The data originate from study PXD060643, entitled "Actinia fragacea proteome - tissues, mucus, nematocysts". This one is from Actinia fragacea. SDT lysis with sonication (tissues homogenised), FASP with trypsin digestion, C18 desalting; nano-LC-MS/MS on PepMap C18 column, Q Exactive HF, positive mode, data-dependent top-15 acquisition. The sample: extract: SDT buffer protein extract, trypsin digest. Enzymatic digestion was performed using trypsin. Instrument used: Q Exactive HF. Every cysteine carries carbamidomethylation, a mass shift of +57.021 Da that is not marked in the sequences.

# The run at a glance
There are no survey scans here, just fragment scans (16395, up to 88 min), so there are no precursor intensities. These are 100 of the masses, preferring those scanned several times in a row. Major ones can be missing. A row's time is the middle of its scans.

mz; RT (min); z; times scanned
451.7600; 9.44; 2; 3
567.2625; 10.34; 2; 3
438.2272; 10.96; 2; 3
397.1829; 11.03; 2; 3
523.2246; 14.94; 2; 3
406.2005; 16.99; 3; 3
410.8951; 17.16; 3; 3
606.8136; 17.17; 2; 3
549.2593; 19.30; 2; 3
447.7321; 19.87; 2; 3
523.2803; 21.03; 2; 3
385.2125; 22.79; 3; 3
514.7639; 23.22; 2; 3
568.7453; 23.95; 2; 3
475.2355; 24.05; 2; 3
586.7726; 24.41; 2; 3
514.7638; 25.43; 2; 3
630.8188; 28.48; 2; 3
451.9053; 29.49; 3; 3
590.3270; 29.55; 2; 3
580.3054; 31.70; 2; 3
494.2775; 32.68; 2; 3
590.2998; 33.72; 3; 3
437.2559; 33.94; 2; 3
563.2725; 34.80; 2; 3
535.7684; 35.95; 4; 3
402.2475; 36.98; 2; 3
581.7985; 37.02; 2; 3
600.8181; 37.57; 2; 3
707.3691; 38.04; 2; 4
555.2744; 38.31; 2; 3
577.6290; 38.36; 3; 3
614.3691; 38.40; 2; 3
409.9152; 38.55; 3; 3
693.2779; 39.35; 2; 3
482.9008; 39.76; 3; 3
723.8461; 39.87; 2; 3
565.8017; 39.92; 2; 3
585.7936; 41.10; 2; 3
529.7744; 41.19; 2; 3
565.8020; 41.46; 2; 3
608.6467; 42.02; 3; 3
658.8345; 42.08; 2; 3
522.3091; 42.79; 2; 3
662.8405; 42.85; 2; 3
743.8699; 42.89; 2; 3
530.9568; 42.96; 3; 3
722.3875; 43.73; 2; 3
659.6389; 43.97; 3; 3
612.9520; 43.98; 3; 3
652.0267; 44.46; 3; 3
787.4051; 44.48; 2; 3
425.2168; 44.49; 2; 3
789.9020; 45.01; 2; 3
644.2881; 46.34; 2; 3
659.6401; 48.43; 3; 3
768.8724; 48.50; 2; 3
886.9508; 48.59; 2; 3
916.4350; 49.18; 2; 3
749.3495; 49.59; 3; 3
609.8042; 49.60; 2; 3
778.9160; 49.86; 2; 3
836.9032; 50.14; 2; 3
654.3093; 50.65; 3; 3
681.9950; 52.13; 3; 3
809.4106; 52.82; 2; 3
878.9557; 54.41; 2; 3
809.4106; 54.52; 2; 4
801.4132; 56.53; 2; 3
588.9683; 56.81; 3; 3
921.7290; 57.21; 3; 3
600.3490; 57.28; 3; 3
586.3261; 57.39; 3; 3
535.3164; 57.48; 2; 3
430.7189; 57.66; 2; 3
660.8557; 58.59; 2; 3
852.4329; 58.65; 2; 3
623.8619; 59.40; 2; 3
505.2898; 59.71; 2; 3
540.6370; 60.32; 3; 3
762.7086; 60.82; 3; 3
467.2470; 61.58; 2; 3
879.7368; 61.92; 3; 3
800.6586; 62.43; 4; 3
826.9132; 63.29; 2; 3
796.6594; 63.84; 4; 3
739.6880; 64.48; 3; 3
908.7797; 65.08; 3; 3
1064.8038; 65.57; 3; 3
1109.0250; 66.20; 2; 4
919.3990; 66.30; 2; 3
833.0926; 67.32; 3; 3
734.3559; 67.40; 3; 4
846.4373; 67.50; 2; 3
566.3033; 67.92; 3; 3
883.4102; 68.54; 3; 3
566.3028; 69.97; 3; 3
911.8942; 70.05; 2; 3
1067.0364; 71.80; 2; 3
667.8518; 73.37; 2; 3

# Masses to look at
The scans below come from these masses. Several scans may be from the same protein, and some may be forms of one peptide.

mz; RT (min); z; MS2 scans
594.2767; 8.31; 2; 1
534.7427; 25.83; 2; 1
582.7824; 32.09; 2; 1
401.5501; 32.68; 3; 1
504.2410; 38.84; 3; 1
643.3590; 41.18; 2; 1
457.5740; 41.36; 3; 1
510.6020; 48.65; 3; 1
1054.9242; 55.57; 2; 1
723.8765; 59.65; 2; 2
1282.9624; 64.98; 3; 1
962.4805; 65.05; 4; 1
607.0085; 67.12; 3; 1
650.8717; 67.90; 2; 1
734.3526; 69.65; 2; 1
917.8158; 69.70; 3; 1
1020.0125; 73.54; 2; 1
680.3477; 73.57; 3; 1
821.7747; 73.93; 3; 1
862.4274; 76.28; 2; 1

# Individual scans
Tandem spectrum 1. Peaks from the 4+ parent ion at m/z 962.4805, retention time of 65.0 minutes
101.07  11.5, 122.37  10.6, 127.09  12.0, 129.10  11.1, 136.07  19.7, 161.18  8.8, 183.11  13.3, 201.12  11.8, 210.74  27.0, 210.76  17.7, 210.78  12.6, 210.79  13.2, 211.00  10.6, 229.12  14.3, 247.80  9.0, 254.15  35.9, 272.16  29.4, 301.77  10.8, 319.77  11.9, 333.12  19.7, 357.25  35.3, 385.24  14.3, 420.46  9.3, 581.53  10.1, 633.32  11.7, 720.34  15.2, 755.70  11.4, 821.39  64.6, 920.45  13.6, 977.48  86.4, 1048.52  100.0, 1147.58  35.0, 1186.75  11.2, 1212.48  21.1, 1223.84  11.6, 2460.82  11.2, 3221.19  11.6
Peak identities:
633.32,y6
720.34,y7
821.39,y8
920.45,y9
977.48,y10
1048.52,y11
1147.58,y12
201.12,b2
272.16,b3
385.24,b4
129.10,y1-H2O
183.11,b2-H2O
254.15,b3-H2O
357.25,a4
229.12,internal-LD
101.07,imm. Q
136.07,imm. Y
Best candidate: LSAIYGGTYMLDKPVEGIVYDDNGQVAGVTSQGETAK, probability 0.90
From: Rab GDP dissociation inhibitor (LOC116301660, A0A6P8IIN4, Actinia tenebrosa)

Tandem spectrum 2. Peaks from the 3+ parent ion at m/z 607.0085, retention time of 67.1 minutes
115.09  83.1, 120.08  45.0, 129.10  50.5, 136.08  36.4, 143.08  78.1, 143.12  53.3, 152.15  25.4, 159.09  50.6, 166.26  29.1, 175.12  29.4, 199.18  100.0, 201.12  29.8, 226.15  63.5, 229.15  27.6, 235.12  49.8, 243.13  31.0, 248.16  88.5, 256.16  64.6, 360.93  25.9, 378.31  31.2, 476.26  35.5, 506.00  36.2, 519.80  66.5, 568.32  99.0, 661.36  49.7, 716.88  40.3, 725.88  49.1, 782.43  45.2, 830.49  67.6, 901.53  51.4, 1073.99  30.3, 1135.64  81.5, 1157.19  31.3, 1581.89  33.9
Peak identities: none made
Best candidate: unassigned

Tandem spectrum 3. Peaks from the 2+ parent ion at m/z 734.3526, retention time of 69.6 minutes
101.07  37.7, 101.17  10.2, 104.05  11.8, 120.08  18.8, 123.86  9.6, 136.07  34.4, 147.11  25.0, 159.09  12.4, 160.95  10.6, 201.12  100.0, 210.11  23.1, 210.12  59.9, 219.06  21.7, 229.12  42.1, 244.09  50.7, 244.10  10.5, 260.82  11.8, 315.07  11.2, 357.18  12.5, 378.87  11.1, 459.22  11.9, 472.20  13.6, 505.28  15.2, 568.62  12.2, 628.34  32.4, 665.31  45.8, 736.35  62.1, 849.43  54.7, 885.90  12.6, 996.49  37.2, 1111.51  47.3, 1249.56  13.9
Peak identities:
147.11,y1
505.28,y4
665.31,y5
736.35,y6
849.43,y7
996.49,y8
1111.51,y9
229.12,b2
357.18,b3
472.20,b4
201.12,a2
244.09,internal-QD
101.07,imm. Q
120.08,imm. F
Best candidate: DLQDFLACCVVK, probability 0.99
From: STE20-like serine/threonine-protein kinase isoform X1 (LOC116304580, A0A6P8IVR7, Actinia tenebrosa)

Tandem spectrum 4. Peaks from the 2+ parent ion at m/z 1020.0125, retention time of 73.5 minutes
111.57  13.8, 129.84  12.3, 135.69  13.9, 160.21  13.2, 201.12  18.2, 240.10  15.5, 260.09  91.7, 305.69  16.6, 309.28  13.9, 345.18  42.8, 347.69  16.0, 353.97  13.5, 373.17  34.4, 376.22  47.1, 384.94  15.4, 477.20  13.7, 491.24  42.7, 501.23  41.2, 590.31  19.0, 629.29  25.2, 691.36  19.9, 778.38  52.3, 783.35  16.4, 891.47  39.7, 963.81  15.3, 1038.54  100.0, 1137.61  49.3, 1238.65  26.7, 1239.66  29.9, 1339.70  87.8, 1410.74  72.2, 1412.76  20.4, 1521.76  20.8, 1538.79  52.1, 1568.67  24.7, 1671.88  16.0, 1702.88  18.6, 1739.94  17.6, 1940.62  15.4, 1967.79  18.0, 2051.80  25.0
Peak identities:
376.22,y4
491.24,y5
590.31,y6
691.36,y7
778.38,y8
891.47,y9
1038.54,y10
1137.61,y11
1238.65,y12
1339.70,y13
1410.74,y14
1538.79,y15
260.09,b3
373.17,b4
501.23,b5
629.29,b6
201.12,y2-NH3
1521.76,y15-NH3
783.35,b8-H2O
345.18,a4
1239.66,y12 isotope
Best candidate: SGDLQQATTVFLSTVDGTAK, probability 0.90
From: Uncharacterized protein LOC116303960 (LOC116303960, A0A6P8IT64, Actinia tenebrosa)

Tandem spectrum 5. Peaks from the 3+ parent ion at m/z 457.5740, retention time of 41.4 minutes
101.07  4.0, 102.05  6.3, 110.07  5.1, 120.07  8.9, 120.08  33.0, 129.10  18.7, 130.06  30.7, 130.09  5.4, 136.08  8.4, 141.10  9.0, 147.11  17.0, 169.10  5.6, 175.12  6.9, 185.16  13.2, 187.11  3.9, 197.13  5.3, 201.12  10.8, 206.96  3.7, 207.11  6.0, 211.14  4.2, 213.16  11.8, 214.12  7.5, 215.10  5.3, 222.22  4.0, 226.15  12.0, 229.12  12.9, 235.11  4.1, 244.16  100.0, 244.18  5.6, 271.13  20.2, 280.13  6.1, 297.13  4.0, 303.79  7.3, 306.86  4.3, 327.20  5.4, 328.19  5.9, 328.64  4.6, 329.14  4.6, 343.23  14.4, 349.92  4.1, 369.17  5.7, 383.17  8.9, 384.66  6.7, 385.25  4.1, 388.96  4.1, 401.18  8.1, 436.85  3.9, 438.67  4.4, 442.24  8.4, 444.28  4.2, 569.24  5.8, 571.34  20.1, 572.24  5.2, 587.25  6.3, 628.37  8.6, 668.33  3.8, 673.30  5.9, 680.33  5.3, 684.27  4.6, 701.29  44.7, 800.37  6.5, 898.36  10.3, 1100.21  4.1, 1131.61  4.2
Peak identities:
147.11,y1
244.16,y2
343.23,y3
571.34,y5
401.18,b3
587.25,b4
701.29,b5
800.37,b6
129.10,y1-H2O
130.09,y1-NH3
226.15,y2-H2O
383.17,b3-H2O
569.24,b4-H2O
684.27,b5-NH3
898.36,b7-NH3
102.05,a1
673.30,a5
185.16,internal-LV-CO
187.11,internal-VD-CO
197.13,internal-VP
201.12,internal-DL-CO
213.16,internal-LV
214.12,internal-NV
215.10,internal-VD
229.12,internal-DL
328.19,internal-VDL
329.14,internal-NVD
Best candidate: ERDWNVDLVPK, probability 0.99
From: Rab GDP dissociation inhibitor (LOC116301660, A0A6P8IIN4, Actinia tenebrosa)

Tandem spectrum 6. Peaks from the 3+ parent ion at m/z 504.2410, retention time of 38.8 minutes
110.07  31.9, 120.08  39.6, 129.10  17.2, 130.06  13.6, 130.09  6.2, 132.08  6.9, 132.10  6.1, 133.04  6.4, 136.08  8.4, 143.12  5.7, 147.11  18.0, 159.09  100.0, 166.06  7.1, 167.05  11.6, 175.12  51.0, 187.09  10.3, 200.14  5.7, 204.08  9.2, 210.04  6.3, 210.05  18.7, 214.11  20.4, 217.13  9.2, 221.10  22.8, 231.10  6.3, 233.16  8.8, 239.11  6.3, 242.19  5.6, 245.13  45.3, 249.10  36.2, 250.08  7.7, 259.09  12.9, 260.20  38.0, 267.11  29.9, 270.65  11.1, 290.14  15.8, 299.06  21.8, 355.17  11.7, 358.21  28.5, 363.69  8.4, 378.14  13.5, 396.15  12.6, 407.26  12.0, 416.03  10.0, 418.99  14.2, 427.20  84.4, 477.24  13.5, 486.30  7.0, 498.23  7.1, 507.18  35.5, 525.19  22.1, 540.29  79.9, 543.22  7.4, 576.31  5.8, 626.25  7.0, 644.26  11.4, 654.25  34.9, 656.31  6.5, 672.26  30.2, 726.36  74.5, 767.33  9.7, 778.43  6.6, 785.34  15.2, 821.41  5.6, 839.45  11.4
Peak identities:
175.12,y1
290.14,y2
427.20,y3
214.11,y3^2
540.29,y4
270.65,y4^2
726.36,y5
363.69,y5^2
839.45,y6
267.11,b2
396.15,b3
525.19,b4
672.26,b5
785.34,b6
355.17,y5-NH3^2
249.10,b2-H2O
378.14,b3-H2O
507.18,b4-H2O
654.25,b5-H2O
767.33,b6-H2O
239.11,a2
644.26,a5
498.23,parent-H2O^3
231.10,internal-EE-CO
259.09,internal-EE
543.22,internal-HEEF
110.07,imm. H
120.08,imm. F
159.09,imm. W
Best candidate: EHEEFIWLHDR, probability 0.99
From: Sorting nexin (LOC116301225, A0A6P8IHR3, Actinia tenebrosa)

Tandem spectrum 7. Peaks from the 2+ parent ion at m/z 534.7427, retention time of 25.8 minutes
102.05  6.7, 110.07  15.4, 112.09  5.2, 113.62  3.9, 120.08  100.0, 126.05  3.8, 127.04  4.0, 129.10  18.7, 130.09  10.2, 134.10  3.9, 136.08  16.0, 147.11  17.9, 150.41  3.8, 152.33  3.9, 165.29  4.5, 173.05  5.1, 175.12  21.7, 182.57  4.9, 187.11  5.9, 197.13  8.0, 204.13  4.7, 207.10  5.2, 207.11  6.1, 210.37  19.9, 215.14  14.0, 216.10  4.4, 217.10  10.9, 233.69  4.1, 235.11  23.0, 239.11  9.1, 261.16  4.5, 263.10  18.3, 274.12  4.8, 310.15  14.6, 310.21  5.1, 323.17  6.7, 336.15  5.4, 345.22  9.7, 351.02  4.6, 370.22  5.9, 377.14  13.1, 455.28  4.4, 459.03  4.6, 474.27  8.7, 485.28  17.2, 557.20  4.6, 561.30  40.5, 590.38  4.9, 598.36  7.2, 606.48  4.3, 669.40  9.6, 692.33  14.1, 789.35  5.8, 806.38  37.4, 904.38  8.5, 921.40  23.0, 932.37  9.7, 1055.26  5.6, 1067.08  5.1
Peak identities:
175.12,y1
345.22,y3
474.27,y4
561.30,y5
692.33,y6
806.38,y7
921.40,y8
263.10,b2
377.14,b3
789.35,y7-NH3
904.38,y8-NH3
235.11,a2
102.05,imm. E
112.09,imm. R-NH3
120.08,imm. F
Best candidate: FDNMSEVAR, probability 0.99
From: Sorting nexin (LOC116301225, A0A6P8IHR3, Actinia tenebrosa)

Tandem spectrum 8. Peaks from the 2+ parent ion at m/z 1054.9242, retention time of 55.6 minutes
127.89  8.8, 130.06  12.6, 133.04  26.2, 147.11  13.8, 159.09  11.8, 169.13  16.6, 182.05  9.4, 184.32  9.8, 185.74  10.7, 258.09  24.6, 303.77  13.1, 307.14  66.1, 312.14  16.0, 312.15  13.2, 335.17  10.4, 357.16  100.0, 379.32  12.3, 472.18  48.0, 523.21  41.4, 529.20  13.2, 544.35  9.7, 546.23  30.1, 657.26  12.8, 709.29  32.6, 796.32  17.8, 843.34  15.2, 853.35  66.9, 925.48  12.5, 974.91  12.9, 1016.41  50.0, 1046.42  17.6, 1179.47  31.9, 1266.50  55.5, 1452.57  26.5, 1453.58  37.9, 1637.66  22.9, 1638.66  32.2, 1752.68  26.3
Peak identities:
147.11,y1
307.14,y2
523.21,y4
709.29,y5
796.32,y6
853.35,y7
1016.41,y8
1179.47,y9
1266.50,y10
1452.57,y11
1637.66,y13
1752.68,y14
974.91,y16^2
258.09,b2
357.16,b3
472.18,b4
529.20,b5
657.26,b6
843.34,b7
133.04,a1
1046.42,parent-NH3^2
312.15,internal-PVD
159.09,imm. W
1453.58,y11 isotope
1638.66,y13 isotope
Best candidate: CPVDGQWSYYGSWSECK, probability 0.99
From: Uncharacterized protein LOC116303960 (LOC116303960, A0A6P8IT64, Actinia tenebrosa)

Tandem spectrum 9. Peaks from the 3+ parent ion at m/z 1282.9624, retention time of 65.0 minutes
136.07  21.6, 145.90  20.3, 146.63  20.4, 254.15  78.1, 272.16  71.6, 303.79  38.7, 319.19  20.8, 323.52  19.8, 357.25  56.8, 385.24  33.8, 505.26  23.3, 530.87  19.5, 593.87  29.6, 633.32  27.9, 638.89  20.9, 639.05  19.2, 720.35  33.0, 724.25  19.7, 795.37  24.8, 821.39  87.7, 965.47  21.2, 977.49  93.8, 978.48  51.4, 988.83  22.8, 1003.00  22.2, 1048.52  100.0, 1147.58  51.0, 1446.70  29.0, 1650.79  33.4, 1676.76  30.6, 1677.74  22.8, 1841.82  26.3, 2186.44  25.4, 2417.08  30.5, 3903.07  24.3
Same neutral mass as scan 1, at another charge and at about the same time. Recurring here: scan 1's b3, b4, y6, y7, y8, y10, y11 and y12.
Peak identities:
319.19,y3
505.26,y5
633.32,y6
720.35,y7
821.39,y8
977.49,y10
1048.52,y11
1147.58,y12
1446.70,y15
1676.76,y17
272.16,b3
385.24,b4
254.15,b3-H2O
357.25,a4
136.07,imm. Y
Best candidate: LSAIYGGTYMLDKPVEGIVYDDNGQVAGVTSQGETAK, probability 0.90
From: Rab GDP dissociation inhibitor (LOC116301660, A0A6P8IIN4, Actinia tenebrosa)

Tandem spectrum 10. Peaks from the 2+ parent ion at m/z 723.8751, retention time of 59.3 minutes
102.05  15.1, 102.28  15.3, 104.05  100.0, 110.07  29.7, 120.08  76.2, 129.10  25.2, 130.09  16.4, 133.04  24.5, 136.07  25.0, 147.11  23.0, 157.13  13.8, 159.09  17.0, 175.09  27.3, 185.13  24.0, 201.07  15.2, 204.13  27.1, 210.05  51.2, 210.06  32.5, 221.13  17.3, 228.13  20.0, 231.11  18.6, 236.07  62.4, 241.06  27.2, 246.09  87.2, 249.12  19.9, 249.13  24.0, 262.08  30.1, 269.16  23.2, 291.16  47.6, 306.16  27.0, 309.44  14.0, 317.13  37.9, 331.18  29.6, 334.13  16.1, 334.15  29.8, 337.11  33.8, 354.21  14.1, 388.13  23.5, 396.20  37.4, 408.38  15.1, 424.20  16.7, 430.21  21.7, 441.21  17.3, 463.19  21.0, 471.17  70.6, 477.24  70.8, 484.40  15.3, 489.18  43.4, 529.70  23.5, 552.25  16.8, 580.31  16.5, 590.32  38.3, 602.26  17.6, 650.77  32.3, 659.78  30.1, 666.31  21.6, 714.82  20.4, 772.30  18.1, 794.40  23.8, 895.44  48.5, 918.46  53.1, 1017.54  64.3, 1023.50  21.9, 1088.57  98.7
Peak identities:
147.11,y1
204.13,y2
291.16,y3
477.24,y4
590.32,y5
918.46,y8
1017.54,y9
1088.57,y10
246.09,b3
430.21,b5
129.10,y1-H2O
130.09,y1-NH3
104.05,imm. M
159.09,imm. W
Best candidate: GGMIAVDNVLWSGK, probability 0.99
From: Probable caffeoyl-CoA O-methyltransferase 1 (LOC116287643, A0A6P8H3R2, Actinia tenebrosa)

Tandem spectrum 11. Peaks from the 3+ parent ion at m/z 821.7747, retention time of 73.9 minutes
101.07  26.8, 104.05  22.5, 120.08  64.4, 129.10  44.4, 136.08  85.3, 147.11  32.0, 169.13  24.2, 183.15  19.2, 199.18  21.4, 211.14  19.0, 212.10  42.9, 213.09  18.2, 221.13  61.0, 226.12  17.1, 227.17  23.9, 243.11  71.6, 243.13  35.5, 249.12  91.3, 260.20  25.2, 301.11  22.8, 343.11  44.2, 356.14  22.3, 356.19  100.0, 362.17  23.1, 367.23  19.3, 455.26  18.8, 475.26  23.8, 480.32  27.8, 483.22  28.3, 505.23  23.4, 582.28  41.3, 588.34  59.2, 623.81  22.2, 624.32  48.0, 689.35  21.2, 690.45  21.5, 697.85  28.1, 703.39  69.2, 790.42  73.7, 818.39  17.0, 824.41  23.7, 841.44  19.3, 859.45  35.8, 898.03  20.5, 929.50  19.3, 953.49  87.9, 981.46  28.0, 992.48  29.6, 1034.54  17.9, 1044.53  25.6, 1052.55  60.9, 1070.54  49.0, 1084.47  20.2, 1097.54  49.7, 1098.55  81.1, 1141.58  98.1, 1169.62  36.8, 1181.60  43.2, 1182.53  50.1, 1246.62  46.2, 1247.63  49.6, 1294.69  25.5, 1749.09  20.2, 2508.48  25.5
Peak identities:
147.11,y1
260.20,y2
703.39,y7
790.42,y8
953.49,y9
1052.55,y10
1181.60,y11
1294.69,y12
227.17,b2
475.26,b4
588.34,b5
859.45,b8
1070.54,b10
1169.62,b11
129.10,y1-H2O
1034.54,y10-H2O
841.44,b8-H2O
199.18,a2
362.17,internal-ITM[Oxidation]
483.22,internal-PSSPN
582.28,internal-PSSPNV
104.05,imm. M
136.08,imm. Y
Best candidate: IITM[Oxidation]LPSSPNVLEVYSGESGILK, probability 0.99
From: 3-hydroxyisobutyrate dehydrogenase (LOC116288581, A0A6P8H7F7, Actinia tenebrosa)

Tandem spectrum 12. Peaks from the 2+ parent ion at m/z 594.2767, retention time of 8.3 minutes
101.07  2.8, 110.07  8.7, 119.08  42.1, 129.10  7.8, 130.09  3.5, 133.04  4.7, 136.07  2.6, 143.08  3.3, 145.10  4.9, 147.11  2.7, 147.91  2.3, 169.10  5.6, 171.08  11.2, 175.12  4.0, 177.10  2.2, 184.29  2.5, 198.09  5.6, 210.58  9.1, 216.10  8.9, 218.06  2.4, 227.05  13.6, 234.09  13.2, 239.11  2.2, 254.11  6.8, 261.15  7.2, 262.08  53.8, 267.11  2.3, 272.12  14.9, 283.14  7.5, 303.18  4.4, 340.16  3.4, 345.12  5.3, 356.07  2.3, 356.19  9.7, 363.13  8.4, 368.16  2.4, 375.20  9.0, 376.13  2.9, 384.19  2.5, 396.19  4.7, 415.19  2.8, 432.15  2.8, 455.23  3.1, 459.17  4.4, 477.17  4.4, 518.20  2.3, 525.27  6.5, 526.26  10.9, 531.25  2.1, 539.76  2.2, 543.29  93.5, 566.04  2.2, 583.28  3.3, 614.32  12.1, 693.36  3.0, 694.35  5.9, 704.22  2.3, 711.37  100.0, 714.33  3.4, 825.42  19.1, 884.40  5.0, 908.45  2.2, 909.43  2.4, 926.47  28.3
Peak identities:
147.11,y1
261.15,y3
375.20,y4
543.29,y6
614.32,y7
711.37,y8
356.19,y8^2
825.42,y9
926.47,y10
262.08,b2
363.13,b3
477.17,b4
129.10,y1-H2O
130.09,y1-NH3
526.26,y6-NH3
694.35,y8-NH3
908.45,y10-H2O
909.43,y10-NH3
455.23,y10-NH3^2
345.12,b3-H2O
459.17,b4-H2O
234.09,a2
169.10,internal-PA
198.09,internal-TN-H2O
216.10,internal-TN
283.14,internal-NPA
340.16,internal-PANG
376.13,internal-CTN
384.19,internal-TNPA
133.04,imm. C(cam)
Best candidate: TCTNPAPANGGK, probability 0.99
From: Uncharacterized protein LOC116303960 (LOC116303960, A0A6P8IT64, Actinia tenebrosa)

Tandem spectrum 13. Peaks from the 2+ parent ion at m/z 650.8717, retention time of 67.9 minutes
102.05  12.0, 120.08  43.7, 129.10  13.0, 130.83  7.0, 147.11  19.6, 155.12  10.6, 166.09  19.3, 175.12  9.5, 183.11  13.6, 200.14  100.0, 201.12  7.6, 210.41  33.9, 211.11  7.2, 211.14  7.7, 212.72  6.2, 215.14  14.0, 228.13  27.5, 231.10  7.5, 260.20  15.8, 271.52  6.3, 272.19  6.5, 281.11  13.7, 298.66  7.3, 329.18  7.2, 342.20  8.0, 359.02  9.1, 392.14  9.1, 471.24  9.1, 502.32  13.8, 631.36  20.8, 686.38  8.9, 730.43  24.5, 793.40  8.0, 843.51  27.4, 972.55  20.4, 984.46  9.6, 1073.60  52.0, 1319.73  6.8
Peak identities:
147.11,y1
260.20,y2
502.32,y4
631.36,y5
730.43,y6
843.51,y7
972.55,y8
1073.60,y9
228.13,b2
329.18,b3
129.10,y1-H2O
211.11,b2-NH3
200.14,a2
215.14,internal-LT
231.10,internal-TE
342.20,internal-ELV
471.24,internal-ELVE
102.05,imm. E
Best candidate: NLTELVELELK, probability 0.99
From: Sorting nexin (LOC116301225, A0A6P8IHR3, Actinia tenebrosa)

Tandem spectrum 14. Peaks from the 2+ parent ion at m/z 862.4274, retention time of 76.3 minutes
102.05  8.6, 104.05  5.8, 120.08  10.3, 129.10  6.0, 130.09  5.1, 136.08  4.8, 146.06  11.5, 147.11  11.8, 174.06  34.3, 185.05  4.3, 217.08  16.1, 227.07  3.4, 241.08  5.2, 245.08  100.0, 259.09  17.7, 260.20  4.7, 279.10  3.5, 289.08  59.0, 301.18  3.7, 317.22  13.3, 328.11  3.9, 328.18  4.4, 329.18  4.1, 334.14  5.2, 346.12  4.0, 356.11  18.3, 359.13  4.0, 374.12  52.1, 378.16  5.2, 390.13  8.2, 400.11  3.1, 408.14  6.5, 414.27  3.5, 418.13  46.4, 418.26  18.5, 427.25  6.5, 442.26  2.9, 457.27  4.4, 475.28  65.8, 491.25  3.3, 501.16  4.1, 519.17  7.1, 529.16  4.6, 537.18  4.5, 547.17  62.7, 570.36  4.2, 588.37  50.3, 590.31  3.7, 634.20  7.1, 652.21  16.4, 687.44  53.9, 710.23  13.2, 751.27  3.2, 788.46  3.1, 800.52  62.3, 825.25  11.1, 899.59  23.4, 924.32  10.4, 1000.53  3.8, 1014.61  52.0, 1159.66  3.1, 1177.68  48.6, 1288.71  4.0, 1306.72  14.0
Peak identities:
147.11,y1
260.20,y2
317.22,y3
418.26,y4
475.28,y5
588.37,y6
687.44,y7
800.52,y8
899.59,y9
1014.61,y10
1177.68,y11
1306.72,y12
174.06,b1
289.08,b2
418.13,b3
547.17,b4
710.23,b5
825.25,b6
924.32,b7
129.10,y1-H2O
130.09,y1-NH3
457.27,y5-H2O
570.36,y6-H2O
1159.66,y11-H2O
1288.71,y12-H2O
400.11,b3-H2O
529.16,b4-H2O
146.06,a1
390.13,a3
217.08,internal-DE-CO
227.07,internal-DE-H2O
241.08,internal-EE-H2O
245.08,internal-DE
259.09,internal-EE
279.10,internal-YD
328.18,internal-DVI
329.18,internal-LGTG
356.11,internal-DEE-H2O
374.12,internal-DEE
378.16,internal-YDV
408.14,internal-EYD
427.25,internal-DVIV
491.25,internal-YDVI
537.18,internal-DEEY
102.05,imm. E
104.05,imm. M
136.08,imm. Y
Best candidate: [Acetyl]-MDEEYDVIVLGTGLK, probability 0.99
From: Rab GDP dissociation inhibitor (LOC116301660, A0A6P8IIN4, Actinia tenebrosa)

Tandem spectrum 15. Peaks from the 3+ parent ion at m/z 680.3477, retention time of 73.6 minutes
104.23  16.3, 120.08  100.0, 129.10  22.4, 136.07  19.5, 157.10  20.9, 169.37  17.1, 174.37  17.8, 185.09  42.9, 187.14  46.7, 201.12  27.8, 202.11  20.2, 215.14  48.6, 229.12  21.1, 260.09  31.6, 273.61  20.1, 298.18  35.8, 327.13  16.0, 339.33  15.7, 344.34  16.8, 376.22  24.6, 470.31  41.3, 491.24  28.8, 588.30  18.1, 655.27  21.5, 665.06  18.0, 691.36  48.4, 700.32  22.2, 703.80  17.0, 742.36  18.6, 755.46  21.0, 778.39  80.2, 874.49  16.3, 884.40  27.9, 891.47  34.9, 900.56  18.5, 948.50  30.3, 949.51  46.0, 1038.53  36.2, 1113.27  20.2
Same neutral mass as scan 4, in a different charge state and at about the same time. The peaks in common include scan 4's b3, y4, y5, y7, y8, y9 and y10.
Peak identities:
376.22,y4
491.24,y5
691.36,y7
778.39,y8
891.47,y9
1038.53,y10
260.09,b3
700.32,b7
129.10,y1-H2O
201.12,y2-NH3
884.40,b9-H2O
229.12,internal-DL
120.08,imm. F
Best candidate: SGDLQQATTVFLSTVDGTAK, probability 0.90
From: Uncharacterized protein LOC116303960 (LOC116303960, A0A6P8IT64, Actinia tenebrosa)

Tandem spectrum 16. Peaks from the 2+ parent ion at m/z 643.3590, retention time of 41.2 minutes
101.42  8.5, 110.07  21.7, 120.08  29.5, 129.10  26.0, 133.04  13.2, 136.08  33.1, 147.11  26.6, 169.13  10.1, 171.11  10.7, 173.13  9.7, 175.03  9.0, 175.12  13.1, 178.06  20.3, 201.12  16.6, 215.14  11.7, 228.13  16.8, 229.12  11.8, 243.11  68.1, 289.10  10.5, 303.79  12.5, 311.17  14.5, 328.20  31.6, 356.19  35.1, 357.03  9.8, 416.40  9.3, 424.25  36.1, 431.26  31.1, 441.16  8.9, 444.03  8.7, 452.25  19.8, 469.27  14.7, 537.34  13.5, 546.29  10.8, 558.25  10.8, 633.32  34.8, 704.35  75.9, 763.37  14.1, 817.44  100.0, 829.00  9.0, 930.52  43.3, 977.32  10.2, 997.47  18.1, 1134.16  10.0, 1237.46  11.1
Peak identities:
147.11,y1
431.26,y4
546.29,y5
633.32,y6
704.35,y7
817.44,y8
930.52,y9
243.11,b3
356.19,b4
469.27,b5
129.10,y1-H2O
452.25,b5-NH3
328.20,a4
228.13,internal-NL
Best candidate: AGNLLLASDGNIK, probability 0.99
From: STE20-like serine/threonine-protein kinase isoform X1 (LOC116304580, A0A6P8IVR7, Actinia tenebrosa)

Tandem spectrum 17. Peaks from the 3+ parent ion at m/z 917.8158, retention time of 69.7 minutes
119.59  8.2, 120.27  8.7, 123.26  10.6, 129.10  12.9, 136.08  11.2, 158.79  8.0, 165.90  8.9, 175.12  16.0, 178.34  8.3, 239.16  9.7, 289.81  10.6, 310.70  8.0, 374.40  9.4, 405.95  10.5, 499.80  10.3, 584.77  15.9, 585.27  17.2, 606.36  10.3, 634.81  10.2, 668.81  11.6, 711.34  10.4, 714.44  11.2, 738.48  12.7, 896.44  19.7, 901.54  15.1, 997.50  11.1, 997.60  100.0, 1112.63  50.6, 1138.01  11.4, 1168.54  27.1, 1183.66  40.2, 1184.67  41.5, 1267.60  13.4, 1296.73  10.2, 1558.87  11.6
Peak identities:
175.12,y1
714.44,y6
997.60,y9
1112.63,y10
1183.66,y11
1296.73,y12
1168.54,b11
584.77,b11^2
1267.60,b12
668.81,b13-H2O^2
585.27,b11^2 isotope
1184.67,y11 isotope
Best candidate: VAQDKPDELGDVSTLADPSVVEVIVR, probability 0.90
From: Acetyl-coenzyme A synthetase (LOC116287700, A0A6P8H1G6, Actinia tenebrosa)

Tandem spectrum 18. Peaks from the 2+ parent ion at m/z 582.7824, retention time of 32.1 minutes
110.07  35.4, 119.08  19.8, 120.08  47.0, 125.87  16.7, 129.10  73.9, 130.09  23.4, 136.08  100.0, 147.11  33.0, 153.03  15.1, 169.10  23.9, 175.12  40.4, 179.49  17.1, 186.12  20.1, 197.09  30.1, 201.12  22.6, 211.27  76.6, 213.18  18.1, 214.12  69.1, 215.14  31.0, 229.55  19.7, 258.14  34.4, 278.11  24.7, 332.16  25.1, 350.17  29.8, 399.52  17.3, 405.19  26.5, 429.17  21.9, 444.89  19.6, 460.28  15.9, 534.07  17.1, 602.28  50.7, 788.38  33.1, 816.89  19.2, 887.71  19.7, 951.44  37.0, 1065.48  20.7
Peak identities:
147.11,y1
602.28,y4
788.38,y6
951.44,y7
1065.48,y8
214.12,b2
129.10,y1-H2O
130.09,y1-NH3
258.14,y2-H2O
197.09,b2-NH3
186.12,a2
332.16,internal-YSV-H2O
350.17,internal-YSV
136.08,imm. Y
Best candidate: VNYSVYYEK, probability 0.99
From: Probable caffeoyl-CoA O-methyltransferase 1 (LOC116287643, A0A6P8H3R2, Actinia tenebrosa)

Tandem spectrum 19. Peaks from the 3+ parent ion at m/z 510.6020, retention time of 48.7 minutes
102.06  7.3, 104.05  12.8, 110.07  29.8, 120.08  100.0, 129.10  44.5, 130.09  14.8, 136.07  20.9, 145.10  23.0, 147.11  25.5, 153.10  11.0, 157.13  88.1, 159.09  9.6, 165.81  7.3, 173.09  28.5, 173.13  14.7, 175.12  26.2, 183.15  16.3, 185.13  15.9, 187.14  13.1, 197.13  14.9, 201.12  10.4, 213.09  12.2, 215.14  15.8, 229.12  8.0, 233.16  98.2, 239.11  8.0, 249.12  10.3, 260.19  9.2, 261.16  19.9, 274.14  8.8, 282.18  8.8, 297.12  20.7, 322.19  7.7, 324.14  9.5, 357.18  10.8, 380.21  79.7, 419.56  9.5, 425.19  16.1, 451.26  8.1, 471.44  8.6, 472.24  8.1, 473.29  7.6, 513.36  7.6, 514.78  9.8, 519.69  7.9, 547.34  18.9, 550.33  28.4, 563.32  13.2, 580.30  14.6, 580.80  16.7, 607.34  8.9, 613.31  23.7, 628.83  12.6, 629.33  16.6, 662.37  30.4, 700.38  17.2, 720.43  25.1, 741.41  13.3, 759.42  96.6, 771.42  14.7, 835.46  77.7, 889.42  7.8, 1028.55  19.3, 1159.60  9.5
Peak identities:
175.12,y1
322.19,y2
563.32,y4
700.38,y5
771.42,y6
1028.55,y9
514.78,y9^2
1159.60,y10
580.30,y10^2
628.83,y11^2
419.56,y11^3
173.09,b2
274.14,b3
145.10,a2
104.05,imm. M
110.07,imm. H
120.08,imm. F
580.80,y10^2 isotope
629.33,y11^2 isotope
Best candidate: TATPMGSLAHQIFR, probability 0.99
From: 3-hydroxyisobutyrate dehydrogenase (LOC116288581, A0A6P8H7F7, Actinia tenebrosa)

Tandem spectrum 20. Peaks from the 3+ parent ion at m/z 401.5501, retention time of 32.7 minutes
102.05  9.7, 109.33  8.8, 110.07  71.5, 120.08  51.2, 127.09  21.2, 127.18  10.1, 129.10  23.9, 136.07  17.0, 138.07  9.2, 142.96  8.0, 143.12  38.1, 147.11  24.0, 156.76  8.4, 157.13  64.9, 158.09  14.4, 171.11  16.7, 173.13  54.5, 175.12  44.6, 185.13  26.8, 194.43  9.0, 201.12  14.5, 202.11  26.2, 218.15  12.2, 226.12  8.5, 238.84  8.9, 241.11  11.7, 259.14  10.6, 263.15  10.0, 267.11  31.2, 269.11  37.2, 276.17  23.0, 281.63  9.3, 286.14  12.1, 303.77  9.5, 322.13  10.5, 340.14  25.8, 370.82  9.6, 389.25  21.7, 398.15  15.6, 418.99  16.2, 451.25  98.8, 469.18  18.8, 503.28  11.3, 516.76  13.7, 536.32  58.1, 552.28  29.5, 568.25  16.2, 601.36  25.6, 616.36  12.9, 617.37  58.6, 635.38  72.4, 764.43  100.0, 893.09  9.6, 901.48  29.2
Peak identities:
175.12,y1
276.17,y2
389.25,y3
536.32,y4
635.38,y5
764.43,y6
901.48,y7
451.25,y7^2
516.76,y8^2
552.28,y9^2
171.11,b2
568.25,b5
158.09,y1-NH3
259.14,y2-NH3
617.37,y5-H2O
143.12,a2
241.11,internal-MH-CO
267.11,internal-HE
269.11,internal-MH
340.14,internal-AMH
398.15,internal-MHE
469.18,internal-AMHE
102.05,imm. E
110.07,imm. H
120.08,imm. F
Best candidate: VAMHEVFLTR, probability 0.99
From: Sorting nexin (LOC116301225, A0A6P8IHR3, Actinia tenebrosa)

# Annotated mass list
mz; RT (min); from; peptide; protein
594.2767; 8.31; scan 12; TCTNPAPANGGK; Uncharacterized protein LOC116303960 (A0A6P8IT64)
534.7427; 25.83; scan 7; FDNMSEVAR; Sorting nexin (A0A6P8IHR3)
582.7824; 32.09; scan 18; VNYSVYYEK; Probable caffeoyl-CoA O-methyltransferase 1 (A0A6P8H3R2)
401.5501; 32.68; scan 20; VAMHEVFLTR; Sorting nexin (A0A6P8IHR3)
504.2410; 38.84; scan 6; EHEEFIWLHDR; Sorting nexin (A0A6P8IHR3)
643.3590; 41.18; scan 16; AGNLLLASDGNIK; STE20-like serine/threonine-protein kinase isoform X1 (A0A6P8IVR7)
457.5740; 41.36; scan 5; ERDWNVDLVPK; Rab GDP dissociation inhibitor (A0A6P8IIN4)
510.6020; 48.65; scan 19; TATPMGSLAHQIFR; 3-hydroxyisobutyrate dehydrogenase (A0A6P8H7F7)
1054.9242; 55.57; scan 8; CPVDGQWSYYGSWSECK; Uncharacterized protein LOC116303960 (A0A6P8IT64)
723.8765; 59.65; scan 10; GGMIAVDNVLWSGK; Probable caffeoyl-CoA O-methyltransferase 1 (A0A6P8H3R2)
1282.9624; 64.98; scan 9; LSAIYGGTYMLDKPVEGIVYDDNGQVAGVTSQGETAK; Rab GDP dissociation inhibitor (A0A6P8IIN4)
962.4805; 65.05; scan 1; LSAIYGGTYMLDKPVEGIVYDDNGQVAGVTSQGETAK; Rab GDP dissociation inhibitor (A0A6P8IIN4)
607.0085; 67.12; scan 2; not assigned; -
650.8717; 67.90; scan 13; NLTELVELELK; Sorting nexin (A0A6P8IHR3)
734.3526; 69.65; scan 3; DLQDFLACCVVK; STE20-like serine/threonine-protein kinase isoform X1 (A0A6P8IVR7)
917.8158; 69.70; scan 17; VAQDKPDELGDVSTLADPSVVEVIVR; Acetyl-coenzyme A synthetase (A0A6P8H1G6)
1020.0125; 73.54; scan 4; SGDLQQATTVFLSTVDGTAK; Uncharacterized protein LOC116303960 (A0A6P8IT64)
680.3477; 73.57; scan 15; SGDLQQATTVFLSTVDGTAK; Uncharacterized protein LOC116303960 (A0A6P8IT64)
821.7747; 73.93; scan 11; IITM[Oxidation]LPSSPNVLEVYSGESGILK; 3-hydroxyisobutyrate dehydrogenase (A0A6P8H7F7)
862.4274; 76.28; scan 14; [Acetyl]-MDEEYDVIVLGTGLK; Rab GDP dissociation inhibitor (A0A6P8IIN4)

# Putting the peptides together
- Scans 1, 5, 9 and 14: 3 peptides of Rab GDP dissociation inhibitor (LOC116301660, A0A6P8IIN4, Actinia tenebrosa). These scans cover residues 1-15, 68-78 and 240-276 of its 442 residues.
- Scans 3 and 16: 2 peptides of STE20-like serine/threonine-protein kinase isoform X1 (LOC116304580, A0A6P8IVR7, Actinia tenebrosa). These scans cover residues 156-168 and 262-273 of its 1179 residues.
- Scans 4, 8, 12 and 15: 3 peptides of Uncharacterized protein LOC116303960 (LOC116303960, A0A6P8IT64, Actinia tenebrosa). These scans cover residues 1073-1089, 1169-1180 and 1226-1245 of its 1577 residues.
- Scans 6, 7, 13 and 20: 4 peptides of Sorting nexin (LOC116301225, A0A6P8IHR3, Actinia tenebrosa). These scans cover residues 66-76, 138-147, 348-356 and 373-383 of its 402 residues.
- Scans 10 and 18: 2 peptides of Probable caffeoyl-CoA O-methyltransferase 1 (LOC116287643, A0A6P8H3R2, Actinia tenebrosa). These scans cover residues 191-199 and 207-220 of its 265 residues.
- Scans 11 and 19: 2 peptides of 3-hydroxyisobutyrate dehydrogenase (LOC116288581, A0A6P8H7F7, Actinia tenebrosa). These scans cover residues 92-114 and 291-304 of its 329 residues.